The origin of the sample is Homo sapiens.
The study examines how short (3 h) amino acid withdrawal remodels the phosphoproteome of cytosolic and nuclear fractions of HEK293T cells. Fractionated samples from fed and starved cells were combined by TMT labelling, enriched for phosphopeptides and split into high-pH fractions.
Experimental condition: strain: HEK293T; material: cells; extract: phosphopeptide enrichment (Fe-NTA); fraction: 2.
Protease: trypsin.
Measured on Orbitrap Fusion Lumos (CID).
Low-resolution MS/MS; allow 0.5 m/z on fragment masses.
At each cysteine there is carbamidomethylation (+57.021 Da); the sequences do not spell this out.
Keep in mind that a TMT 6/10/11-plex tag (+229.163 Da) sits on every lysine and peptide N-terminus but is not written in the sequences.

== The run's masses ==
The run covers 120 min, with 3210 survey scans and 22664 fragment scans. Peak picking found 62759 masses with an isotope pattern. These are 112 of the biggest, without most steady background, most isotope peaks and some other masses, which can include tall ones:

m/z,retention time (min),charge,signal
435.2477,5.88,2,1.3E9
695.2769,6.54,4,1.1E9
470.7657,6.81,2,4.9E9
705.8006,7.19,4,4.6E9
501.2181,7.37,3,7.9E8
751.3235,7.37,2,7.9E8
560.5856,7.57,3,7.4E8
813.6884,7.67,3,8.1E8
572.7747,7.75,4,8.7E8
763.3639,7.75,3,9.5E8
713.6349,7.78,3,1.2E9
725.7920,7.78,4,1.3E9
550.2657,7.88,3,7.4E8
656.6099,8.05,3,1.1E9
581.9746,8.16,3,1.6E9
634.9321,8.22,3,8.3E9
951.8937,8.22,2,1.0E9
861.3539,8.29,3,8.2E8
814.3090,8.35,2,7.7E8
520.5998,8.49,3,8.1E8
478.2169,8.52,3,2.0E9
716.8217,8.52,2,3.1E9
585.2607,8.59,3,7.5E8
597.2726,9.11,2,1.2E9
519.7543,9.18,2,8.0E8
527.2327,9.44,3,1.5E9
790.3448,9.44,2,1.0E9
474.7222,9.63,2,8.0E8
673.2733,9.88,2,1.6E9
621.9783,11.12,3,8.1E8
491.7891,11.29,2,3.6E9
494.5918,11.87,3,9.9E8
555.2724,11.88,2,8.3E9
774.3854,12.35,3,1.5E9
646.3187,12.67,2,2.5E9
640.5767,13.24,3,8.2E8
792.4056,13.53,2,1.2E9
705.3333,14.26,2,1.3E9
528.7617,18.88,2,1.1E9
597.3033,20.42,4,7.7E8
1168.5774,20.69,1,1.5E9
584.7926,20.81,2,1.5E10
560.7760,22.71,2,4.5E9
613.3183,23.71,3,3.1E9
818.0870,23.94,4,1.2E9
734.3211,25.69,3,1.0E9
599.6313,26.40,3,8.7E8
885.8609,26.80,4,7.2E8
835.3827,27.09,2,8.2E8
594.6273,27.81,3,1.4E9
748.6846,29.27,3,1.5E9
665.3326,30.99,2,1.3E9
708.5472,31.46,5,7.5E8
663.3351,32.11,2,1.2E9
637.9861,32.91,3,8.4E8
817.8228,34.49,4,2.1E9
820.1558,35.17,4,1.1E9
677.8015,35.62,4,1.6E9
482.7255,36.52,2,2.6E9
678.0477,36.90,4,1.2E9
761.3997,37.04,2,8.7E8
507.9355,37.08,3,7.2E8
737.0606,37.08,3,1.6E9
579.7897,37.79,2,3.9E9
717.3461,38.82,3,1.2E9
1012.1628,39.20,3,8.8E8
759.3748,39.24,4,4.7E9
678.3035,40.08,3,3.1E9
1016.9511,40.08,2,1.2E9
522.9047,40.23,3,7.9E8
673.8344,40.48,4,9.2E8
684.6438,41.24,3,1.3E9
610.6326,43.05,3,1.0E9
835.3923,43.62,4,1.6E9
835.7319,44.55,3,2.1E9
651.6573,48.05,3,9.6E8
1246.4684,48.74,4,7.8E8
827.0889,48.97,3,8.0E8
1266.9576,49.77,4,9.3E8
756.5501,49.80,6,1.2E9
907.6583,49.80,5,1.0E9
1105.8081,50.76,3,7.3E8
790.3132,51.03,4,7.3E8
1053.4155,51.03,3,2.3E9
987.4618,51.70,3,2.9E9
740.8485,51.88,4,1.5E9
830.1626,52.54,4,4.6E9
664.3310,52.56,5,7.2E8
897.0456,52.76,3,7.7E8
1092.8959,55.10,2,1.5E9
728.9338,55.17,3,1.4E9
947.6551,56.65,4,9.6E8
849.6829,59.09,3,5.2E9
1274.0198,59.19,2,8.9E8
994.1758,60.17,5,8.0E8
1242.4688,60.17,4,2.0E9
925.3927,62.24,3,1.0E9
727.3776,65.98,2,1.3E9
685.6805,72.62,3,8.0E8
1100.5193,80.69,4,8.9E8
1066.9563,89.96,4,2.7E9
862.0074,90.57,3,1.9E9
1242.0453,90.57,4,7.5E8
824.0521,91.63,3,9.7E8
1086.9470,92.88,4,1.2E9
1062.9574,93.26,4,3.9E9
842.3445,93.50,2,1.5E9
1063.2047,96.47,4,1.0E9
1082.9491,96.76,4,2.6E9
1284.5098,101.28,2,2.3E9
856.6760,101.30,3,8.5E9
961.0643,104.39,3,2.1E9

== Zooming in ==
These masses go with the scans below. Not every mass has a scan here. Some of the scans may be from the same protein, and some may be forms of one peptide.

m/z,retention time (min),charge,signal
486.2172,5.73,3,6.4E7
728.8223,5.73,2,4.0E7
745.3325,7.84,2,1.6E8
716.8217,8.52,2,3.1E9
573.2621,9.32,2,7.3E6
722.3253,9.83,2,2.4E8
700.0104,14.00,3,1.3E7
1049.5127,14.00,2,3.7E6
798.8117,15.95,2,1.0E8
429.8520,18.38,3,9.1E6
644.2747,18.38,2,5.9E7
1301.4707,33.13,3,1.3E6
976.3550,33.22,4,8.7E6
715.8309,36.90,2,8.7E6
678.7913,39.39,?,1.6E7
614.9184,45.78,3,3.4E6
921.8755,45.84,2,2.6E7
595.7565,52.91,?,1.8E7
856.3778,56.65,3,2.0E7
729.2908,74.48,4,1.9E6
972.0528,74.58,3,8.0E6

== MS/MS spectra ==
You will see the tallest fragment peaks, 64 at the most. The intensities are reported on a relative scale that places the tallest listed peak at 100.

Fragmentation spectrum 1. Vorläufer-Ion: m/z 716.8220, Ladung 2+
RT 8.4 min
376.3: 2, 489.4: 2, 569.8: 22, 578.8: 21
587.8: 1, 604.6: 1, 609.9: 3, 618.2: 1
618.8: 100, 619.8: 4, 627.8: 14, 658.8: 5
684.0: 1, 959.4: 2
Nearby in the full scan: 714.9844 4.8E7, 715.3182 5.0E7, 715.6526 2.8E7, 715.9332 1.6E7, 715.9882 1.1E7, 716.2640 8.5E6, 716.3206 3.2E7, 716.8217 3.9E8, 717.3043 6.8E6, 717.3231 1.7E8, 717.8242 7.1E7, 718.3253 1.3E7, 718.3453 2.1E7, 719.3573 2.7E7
Best candidate: S[Phospho]RS[Phospho]GS[Phospho]IK
Match probability: 75%
Alternatives: nothing close
Source protein: Serine/arginine-rich splicing factor 7 (SRSF7, Q16629), if the peptide is right
Fragment ions:
376.3	y1
489.4	y2
959.4	b6-98

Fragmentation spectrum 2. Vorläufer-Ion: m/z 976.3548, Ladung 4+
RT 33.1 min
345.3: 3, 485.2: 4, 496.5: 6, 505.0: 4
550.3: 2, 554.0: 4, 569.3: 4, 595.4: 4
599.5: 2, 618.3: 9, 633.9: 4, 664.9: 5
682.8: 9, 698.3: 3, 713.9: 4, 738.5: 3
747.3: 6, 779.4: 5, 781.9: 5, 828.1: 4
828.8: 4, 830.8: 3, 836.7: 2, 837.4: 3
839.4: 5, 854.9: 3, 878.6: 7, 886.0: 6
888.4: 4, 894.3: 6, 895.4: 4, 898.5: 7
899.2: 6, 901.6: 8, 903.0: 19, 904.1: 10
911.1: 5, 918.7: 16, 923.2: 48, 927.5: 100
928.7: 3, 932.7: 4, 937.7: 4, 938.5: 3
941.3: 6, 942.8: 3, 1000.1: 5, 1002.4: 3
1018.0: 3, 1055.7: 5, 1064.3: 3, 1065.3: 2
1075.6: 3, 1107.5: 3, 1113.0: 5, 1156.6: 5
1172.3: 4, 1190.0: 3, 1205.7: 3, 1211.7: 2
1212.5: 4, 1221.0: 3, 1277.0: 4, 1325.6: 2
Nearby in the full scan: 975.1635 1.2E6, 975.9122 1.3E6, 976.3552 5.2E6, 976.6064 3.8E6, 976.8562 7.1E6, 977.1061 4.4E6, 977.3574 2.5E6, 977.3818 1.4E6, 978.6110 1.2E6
Best candidate: DLHS[Phospho]DDNEEES[Phospho]DEVEDNDNDS[Phospho]EMERPVNR
Match probability: 95%
Alternatives: nothing close
Source protein: Protein AF-9 (MLLT3, P42568)
Fragment ions:
345.3	b1
485.2	y4
550.3	y9-98(2+)
569.3	b8-98(2+)
595.4	b3
618.3	b8(2+)
664.9	y11-98(2+)
682.8	b9(2+)
698.3	b10-98(2+)
781.9	b11-98(2+)
839.4	b12-98(2+)
886.0	y14(2+)
1000.1	y16(2+)
1002.4	b14(2+)
1018.0	b15-98(2+)
1075.6	b16-98(2+)
1156.6	y19-98(2+)
1190.0	b18-98(2+)
1221.0	y20-98(2+)

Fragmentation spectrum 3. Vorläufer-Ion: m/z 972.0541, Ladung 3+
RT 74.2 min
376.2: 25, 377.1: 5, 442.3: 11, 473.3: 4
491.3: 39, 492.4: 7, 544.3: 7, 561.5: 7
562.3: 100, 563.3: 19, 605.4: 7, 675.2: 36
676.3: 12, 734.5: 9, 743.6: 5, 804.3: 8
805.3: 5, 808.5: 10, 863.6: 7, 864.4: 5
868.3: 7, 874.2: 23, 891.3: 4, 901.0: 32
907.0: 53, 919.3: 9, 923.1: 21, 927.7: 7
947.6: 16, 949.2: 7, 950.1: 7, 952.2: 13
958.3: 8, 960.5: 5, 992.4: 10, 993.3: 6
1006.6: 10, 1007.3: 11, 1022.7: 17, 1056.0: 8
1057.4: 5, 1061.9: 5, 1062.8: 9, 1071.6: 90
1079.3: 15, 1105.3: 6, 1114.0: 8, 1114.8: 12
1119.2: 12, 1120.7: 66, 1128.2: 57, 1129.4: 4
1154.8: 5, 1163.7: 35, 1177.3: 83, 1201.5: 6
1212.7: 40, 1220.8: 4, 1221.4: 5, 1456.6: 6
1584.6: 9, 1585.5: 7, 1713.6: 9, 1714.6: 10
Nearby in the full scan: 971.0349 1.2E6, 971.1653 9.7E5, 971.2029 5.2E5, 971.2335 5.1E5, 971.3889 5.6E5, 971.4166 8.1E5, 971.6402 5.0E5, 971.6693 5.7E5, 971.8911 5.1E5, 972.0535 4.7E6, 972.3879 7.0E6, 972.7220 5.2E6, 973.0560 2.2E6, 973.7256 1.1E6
Best candidate: LVYEEES[Phospho]S[Phospho]EEES[Phospho]DDEIADK
Match probability: 90%
Alternatives: nothing close
Source protein: WD repeat-containing protein 43 (WDR43, Q15061)
Fragment ions:
376.2	y1
377.1	y1 13C
442.3	b2
473.3	y2-18
491.3	y2
492.4	y2 13C
544.3	y3-18
562.3	y3
563.3	y3 13C
605.4	b3
675.2	y4
676.3	y4 13C
734.5	b4
804.3	y5
805.3	y5 13C
808.5	b11-98(2+)
919.3	y6
949.2	b13-98(2+)
992.4	b6
993.3	b6 13C
1007.3	b14-98(2+)
1056.0	b14(2+)
1071.6	b15-98(2+)
1120.7	b15(2+)
1128.2	b16-98(2+)
1163.7	b17-98(2+)
1177.3	b16(2+)
1201.5	y8
1212.7	b17(2+)
1221.4	b18-98(2+)
1584.6	b10
1585.5	b10 13C
1713.6	b11
1714.6	b11 13C

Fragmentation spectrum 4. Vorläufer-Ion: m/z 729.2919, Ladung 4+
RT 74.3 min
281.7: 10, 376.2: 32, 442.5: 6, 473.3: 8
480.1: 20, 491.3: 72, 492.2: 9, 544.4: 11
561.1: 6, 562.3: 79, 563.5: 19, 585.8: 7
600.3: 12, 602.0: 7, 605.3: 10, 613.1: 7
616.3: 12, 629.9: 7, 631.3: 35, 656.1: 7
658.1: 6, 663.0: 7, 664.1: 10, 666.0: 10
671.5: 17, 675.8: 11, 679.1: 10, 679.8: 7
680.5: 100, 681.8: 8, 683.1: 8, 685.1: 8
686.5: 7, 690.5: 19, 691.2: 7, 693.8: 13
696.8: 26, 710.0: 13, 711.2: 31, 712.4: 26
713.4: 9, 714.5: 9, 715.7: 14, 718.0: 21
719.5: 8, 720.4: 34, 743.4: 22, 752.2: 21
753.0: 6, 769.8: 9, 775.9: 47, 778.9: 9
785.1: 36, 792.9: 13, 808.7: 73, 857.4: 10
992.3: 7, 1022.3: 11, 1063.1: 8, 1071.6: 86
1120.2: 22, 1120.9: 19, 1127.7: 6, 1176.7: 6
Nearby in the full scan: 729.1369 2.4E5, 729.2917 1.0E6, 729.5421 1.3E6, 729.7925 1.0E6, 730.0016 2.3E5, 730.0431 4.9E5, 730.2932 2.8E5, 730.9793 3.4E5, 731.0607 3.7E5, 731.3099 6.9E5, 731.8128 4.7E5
Same neutral mass as scan 3, in a different charge state and at about the same time. The peaks in common include scan 3's b2, b3, b6, y1, y2 and y3.
Best candidate: LVYEEES[Phospho]S[Phospho]EEES[Phospho]DDEIADK
Match probability: 85%
Alternatives: LVY[Phospho]EEES[Phospho]SEEES[Phospho]DDEIADK - 5%; LVY[Phospho]EEESS[Phospho]EEES[Phospho]DDEIADK - 5%
These differ only in where the modification sits.
Source protein: WD repeat-containing protein 43 (WDR43, Q15061)
Fragment ions (best match):
281.7	y3(2+)
376.2	y1
442.5	b2
473.3	y2-18
491.3	y2
492.2	y2 13C
544.4	y3-18
562.3	y3
605.3	b3
666.0	y9(2+)
679.1	b9-98(2+)
792.9	b10(2+)
857.4	b11(2+)
992.3	b6
1071.6	b15-98(2+)

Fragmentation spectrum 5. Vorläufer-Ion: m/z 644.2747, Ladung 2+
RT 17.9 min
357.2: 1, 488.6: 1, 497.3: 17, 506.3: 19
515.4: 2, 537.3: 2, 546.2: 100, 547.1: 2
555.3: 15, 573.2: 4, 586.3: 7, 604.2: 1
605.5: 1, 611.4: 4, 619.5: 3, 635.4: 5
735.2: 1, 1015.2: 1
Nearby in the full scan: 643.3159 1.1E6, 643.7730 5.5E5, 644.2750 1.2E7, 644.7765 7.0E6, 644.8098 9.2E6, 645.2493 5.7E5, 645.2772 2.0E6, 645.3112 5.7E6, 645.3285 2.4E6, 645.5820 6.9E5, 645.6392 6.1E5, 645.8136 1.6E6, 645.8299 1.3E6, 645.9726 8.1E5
Best candidate: S[Phospho]RS[Phospho]IS[Phospho]LR
Match probability: 85%
Alternatives: nothing close
Source protein: Serine/arginine-rich splicing factor 7 (SRSF7, Q16629)
Fragment ions:
357.2	y3-98
635.4	p-18(2+)

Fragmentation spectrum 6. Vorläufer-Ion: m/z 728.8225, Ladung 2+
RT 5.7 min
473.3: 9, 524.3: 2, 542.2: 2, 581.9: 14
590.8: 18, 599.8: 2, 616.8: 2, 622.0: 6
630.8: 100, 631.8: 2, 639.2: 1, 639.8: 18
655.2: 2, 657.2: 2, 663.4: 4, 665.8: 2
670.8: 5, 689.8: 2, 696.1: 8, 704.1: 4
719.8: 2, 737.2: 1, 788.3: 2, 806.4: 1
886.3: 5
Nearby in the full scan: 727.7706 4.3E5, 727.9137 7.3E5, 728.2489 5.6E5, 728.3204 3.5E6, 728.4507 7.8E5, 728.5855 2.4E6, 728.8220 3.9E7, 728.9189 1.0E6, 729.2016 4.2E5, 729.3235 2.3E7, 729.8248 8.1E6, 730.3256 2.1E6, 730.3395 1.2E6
Best candidate: S[Phospho]RS[Phospho]PS[Phospho]PK
Match probability: 90%
Alternatives: nothing close
Source protein: Serine/arginine-rich splicing factor 7 (SRSF7, Q16629) (or a close relative)
Fragment ions:
473.3	y2
542.2	y3-98
719.8	p-18(2+)

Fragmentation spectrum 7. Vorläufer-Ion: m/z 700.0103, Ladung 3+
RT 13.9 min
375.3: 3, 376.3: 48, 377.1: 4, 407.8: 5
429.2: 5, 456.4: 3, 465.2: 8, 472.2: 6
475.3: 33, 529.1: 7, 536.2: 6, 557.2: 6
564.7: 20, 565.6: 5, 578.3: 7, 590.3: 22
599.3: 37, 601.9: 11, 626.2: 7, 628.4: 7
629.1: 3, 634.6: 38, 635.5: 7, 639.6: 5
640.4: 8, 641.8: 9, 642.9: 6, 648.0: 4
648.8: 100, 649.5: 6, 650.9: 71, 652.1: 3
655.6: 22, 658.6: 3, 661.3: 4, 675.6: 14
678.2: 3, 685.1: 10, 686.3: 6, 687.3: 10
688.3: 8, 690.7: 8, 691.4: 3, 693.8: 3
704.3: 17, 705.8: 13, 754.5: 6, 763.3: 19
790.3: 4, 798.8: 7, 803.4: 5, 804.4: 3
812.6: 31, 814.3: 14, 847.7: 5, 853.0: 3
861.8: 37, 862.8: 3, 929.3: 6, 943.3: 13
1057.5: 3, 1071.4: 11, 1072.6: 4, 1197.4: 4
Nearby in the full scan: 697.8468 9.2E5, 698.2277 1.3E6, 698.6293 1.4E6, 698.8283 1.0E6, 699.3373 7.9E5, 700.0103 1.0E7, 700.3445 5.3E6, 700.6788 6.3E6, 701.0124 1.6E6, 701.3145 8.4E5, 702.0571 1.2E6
Best candidate: AQQQEEQGS[Phospho]VNDVK
Match probability: 99%
Alternatives: nothing close
Source protein: Ribosomal biogenesis protein LAS1L (LAS1L, Q9Y4W2)
Fragment ions:
376.3	y1
377.1	y1 13C
429.2	b2
465.2	y7-98(2+)
475.3	y2
536.2	b7(2+)
557.2	b3
564.7	b8(2+)
578.3	y8(2+)
590.3	y3
599.3	b9-98(2+)
648.8	b10-98(2+) or b9(2+)
687.3	y4-17
704.3	y4
705.8	b11-98(2+)
763.3	b12-98(2+)
803.4	y5
812.6	b12(2+)
814.3	b5
861.8	b13(2+)
943.3	b6
1057.5	y8-98
1071.4	b7
1072.6	b7 13C
1197.4	b9-98

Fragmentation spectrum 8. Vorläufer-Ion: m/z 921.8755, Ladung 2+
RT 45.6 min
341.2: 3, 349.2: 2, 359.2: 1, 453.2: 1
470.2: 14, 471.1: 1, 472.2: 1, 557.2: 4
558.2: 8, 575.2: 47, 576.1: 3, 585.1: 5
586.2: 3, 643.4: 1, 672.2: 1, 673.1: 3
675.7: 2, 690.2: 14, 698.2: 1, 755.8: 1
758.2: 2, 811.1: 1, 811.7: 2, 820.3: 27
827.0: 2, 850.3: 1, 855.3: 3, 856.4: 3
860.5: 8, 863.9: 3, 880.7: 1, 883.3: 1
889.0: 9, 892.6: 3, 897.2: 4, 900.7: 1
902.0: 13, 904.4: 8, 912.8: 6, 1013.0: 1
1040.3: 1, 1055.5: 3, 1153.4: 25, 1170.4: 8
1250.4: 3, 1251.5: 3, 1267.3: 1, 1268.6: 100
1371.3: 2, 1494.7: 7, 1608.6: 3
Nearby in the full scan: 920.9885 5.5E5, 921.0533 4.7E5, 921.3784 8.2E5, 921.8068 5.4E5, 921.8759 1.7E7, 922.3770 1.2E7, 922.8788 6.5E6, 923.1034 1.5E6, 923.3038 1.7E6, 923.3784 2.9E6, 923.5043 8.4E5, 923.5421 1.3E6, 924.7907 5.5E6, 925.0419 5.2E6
Best candidate: ELNGDS[Phospho]DLDPENES
Match probability: 99%
Alternatives: nothing close
Source protein: WD repeat-containing protein 43 (WDR43, Q15061)
Fragment ions:
557.2	y5-18
575.2	y5
576.1	y5 13C
673.1	y6-17
690.2	y6
897.2	a6
912.8	p-18(2+)
1055.5	b8-98
1153.4	b8
1170.4	b9-98
1250.4	b9-18
1251.5	b9-17
1268.6	b9
1494.7	b11
1608.6	b12

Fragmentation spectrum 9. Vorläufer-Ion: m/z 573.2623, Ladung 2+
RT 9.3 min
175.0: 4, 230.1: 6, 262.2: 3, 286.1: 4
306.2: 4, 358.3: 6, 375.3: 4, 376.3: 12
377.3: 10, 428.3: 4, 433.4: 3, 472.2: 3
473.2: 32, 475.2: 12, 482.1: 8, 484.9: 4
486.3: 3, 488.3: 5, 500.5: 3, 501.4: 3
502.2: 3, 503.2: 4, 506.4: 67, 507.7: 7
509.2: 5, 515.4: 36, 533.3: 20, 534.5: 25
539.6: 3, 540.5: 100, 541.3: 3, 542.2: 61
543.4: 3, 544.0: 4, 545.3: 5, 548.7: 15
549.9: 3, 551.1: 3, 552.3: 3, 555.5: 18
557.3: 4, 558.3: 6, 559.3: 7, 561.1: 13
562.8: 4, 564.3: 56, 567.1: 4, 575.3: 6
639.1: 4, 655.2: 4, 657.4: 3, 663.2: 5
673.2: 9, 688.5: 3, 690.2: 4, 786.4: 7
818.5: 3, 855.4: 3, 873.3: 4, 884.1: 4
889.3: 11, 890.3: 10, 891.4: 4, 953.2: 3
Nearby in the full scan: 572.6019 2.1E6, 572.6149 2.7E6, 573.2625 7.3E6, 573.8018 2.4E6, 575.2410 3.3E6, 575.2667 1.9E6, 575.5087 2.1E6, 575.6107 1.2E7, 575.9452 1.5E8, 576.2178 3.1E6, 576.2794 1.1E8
Best candidate: QDS[Phospho]PFSR
Match probability: 98%
Alternatives: nothing close
Source protein: A-kinase anchor protein 1, mitochondrial (AKAP1, Q92667)
Fragment ions:
175.0	y1
262.2	y2
358.3	b1
473.2	b2
488.3	y4-18
506.4	y4
542.2	b3-98
543.4	b3-98 13C
564.3	p-18(2+)
575.3	y5-98
655.2	y5-18
673.2	y5
786.4	b5-98

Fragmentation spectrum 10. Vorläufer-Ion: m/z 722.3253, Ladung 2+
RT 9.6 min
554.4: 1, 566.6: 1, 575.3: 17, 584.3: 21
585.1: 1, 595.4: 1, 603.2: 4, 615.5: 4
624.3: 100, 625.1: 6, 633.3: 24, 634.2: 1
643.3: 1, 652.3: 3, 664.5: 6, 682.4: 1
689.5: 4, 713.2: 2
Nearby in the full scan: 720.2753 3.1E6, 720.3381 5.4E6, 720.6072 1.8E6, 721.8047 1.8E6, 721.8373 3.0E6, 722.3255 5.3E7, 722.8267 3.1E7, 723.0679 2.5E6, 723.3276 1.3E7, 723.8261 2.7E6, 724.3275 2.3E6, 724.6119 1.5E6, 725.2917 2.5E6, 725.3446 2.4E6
Best candidate: RS[Phospho]RS[Phospho]IS[Phospho]LR
Match probability: 50%
Alternatives: nothing close
Source protein: Serine/arginine-rich splicing factor 7 (SRSF7, Q16629), if the peptide is right
Fragment ions: nothing assigned

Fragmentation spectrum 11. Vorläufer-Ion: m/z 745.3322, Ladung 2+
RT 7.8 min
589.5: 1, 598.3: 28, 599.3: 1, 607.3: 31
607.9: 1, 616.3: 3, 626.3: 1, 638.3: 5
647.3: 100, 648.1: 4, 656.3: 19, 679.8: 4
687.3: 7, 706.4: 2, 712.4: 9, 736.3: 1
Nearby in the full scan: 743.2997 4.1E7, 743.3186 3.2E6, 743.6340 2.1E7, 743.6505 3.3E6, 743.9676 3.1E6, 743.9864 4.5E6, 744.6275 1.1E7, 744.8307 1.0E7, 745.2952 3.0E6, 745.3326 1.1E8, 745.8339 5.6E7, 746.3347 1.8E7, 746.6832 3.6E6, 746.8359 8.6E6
Best candidate: S[Phospho]GS[Phospho]IKGS[Phospho]R
Match probability: 55%
Alternatives: nothing close
Source protein: Serine/arginine-rich splicing factor 7 (SRSF7, Q16629), if the peptide is right
Fragment ions: nothing assigned

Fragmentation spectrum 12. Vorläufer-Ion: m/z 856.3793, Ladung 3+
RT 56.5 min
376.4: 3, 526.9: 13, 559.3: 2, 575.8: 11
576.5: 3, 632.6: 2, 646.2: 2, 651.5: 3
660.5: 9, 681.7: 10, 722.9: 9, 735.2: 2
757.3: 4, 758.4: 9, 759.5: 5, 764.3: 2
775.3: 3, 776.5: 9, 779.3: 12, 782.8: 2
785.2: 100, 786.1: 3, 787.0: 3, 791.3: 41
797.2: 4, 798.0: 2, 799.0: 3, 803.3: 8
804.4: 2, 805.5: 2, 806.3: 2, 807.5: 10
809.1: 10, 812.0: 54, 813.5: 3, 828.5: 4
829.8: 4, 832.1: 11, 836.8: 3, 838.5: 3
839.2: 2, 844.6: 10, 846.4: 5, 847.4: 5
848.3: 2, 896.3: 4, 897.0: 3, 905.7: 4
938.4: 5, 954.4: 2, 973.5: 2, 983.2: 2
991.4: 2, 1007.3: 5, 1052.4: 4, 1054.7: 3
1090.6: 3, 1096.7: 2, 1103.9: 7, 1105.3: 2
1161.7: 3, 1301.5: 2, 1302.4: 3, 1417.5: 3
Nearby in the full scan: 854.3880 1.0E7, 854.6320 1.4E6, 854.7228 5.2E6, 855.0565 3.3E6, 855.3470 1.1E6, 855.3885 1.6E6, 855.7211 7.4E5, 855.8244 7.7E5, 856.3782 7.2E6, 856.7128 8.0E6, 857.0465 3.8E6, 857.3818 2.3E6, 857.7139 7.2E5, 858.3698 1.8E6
Best candidate: DTTVISHS[Phospho]PNT[Phospho]SYDTALEAR
Match probability: 50%
Alternatives: DTTVISHS[Phospho]PNTS[Phospho]YDTALEAR - 45%
These differ only in where the modification sits.
Source protein: Angiomotin (AMOT, Q4VCS5)
Fragment ions (best match):
526.9	b8-98(2+)
559.3	y5
575.8	b8(2+) or b9-98(2+)
632.6	b10-98(2+)
646.2	b4
660.5	y6 or y12-98(2+)
681.7	b10(2+)
722.9	b11-98(2+)
758.4	y7-17
775.3	y7
828.5	b6-18
846.4	b6
897.0	b13(2+)
905.7	b14-98(2+)
938.4	y8
954.4	b14(2+)
1161.7	b18(2+)

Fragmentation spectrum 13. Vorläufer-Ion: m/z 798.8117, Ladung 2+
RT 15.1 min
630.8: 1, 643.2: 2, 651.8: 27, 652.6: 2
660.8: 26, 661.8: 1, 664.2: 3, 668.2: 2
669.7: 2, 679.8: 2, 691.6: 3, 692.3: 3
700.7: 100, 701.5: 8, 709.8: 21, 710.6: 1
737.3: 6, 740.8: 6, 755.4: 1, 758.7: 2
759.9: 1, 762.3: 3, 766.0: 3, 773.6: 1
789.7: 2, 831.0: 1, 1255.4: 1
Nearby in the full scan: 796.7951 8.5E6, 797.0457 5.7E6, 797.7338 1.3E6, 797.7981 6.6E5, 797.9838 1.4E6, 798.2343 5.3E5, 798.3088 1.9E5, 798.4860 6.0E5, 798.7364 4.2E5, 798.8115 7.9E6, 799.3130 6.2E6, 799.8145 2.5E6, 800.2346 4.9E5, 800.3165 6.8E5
Best candidate: YFQS[Phospho]PS[Phospho]RS[Phospho]R
Match probability: 70%
Alternatives: nothing close
Source protein: Serine/arginine-rich splicing factor 7 (SRSF7, Q16629), if the peptide is right
Fragment ions:
664.2	y5-98
668.2	b3
737.3	b4-98
762.3	y5
789.7	p-18(2+)
1255.4	b7

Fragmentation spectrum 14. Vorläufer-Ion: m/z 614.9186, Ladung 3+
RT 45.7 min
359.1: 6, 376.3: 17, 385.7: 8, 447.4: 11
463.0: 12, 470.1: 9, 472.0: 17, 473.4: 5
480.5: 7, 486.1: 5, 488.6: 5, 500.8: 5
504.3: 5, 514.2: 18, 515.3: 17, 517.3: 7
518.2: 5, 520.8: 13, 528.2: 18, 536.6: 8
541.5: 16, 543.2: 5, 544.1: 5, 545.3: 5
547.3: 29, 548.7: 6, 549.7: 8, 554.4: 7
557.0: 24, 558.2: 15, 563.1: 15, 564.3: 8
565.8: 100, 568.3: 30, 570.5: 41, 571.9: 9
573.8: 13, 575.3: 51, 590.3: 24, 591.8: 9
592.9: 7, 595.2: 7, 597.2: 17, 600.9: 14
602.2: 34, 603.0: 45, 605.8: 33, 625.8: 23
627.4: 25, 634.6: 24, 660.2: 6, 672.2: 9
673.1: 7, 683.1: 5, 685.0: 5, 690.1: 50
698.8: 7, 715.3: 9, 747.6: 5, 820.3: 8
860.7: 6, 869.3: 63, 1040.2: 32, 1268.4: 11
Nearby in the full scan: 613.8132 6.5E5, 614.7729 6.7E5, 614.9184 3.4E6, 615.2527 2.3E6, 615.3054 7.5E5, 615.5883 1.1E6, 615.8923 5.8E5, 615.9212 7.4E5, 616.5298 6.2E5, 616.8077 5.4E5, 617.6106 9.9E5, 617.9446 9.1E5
The same neutral mass as scan 8, in a different charge state and at about the same time. Recurring here: that scan's b9, y5 and y6.
Best candidate: ELNGDS[Phospho]DLDPENES
Match probability: 90%
Alternatives: nothing close
Source protein: WD repeat-containing protein 43 (WDR43, Q15061)
Fragment ions:
359.1	b1
472.0	b2 or b7-98(2+)
520.8	b7(2+)
528.2	b8-98(2+)
558.2	a3
568.3	b8-18(2+) or b3-18
575.3	y5
625.8	b9-18(2+)
634.6	b9(2+) or b10-98(2+)
672.2	y6-18
683.1	b10(2+)
690.1	y6
698.8	b11-98(2+)
820.3	b13-98(2+)
869.3	b13(2+)
1040.2	b7
1268.4	b9

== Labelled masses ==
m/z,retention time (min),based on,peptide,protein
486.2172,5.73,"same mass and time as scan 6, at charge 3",S[Phospho]RS[Phospho]PS[Phospho]PK,SRSF7 (or a close relative)
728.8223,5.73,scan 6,S[Phospho]RS[Phospho]PS[Phospho]PK,SRSF7 (or a close relative)
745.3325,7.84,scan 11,S[Phospho]GS[Phospho]IKGS[Phospho]R (uncertain),"SRSF7, if the peptide is right"
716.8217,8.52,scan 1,S[Phospho]RS[Phospho]GS[Phospho]IK (uncertain),"SRSF7, if the peptide is right"
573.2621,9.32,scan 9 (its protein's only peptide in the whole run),QDS[Phospho]PFSR,AKAP1 (rests on one peptide)
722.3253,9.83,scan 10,RS[Phospho]RS[Phospho]IS[Phospho]LR (uncertain),"SRSF7, if the peptide is right"
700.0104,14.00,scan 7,AQQQEEQGS[Phospho]VNDVK,LAS1L
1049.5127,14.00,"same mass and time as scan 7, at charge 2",AQQQEEQGS[Phospho]VNDVK,LAS1L
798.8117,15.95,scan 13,YFQS[Phospho]PS[Phospho]RS[Phospho]R (uncertain),"SRSF7, if the peptide is right"
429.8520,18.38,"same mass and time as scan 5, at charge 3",S[Phospho]RS[Phospho]IS[Phospho]LR,SRSF7
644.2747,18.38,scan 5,S[Phospho]RS[Phospho]IS[Phospho]LR,SRSF7
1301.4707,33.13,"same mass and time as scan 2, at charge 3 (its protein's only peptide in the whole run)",DLHS[Phospho]DDNEEES[Phospho]DEVEDNDNDS[Phospho]EMERPVNR,MLLT3 (rests on one peptide)
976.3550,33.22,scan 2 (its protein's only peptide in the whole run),DLHS[Phospho]DDNEEES[Phospho]DEVEDNDNDS[Phospho]EMERPVNR,MLLT3 (rests on one peptide)
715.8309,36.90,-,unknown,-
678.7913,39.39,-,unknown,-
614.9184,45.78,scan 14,ELNGDS[Phospho]DLDPENES,WDR43
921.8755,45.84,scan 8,ELNGDS[Phospho]DLDPENES,WDR43
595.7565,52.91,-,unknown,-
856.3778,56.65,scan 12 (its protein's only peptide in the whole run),DTTVISHS[Phospho]PNT[Phospho]SYDTALEAR (site uncertain),AMOT (rests on one peptide)
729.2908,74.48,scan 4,LVYEEES[Phospho]S[Phospho]EEES[Phospho]DDEIADK (site uncertain),WDR43
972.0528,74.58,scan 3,LVYEEES[Phospho]S[Phospho]EEES[Phospho]DDEIADK,WDR43

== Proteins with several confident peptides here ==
- Scans 3, 4, 8 and 14: 2 peptides of WD repeat-containing protein 43 (WDR43, Q15061). These scans cover residues 597-615 and 661-674 of its 677 residues.
- Scans 5 and 6: 2 peptides of Serine/arginine-rich splicing factor 7 (SRSF7, Q16629). These scans cover residues 163-169 and 213-219 of its 238 residues. 1 of the peptides could also come from a close relative. Scans 1, 10, 11 and 13 may belong here too.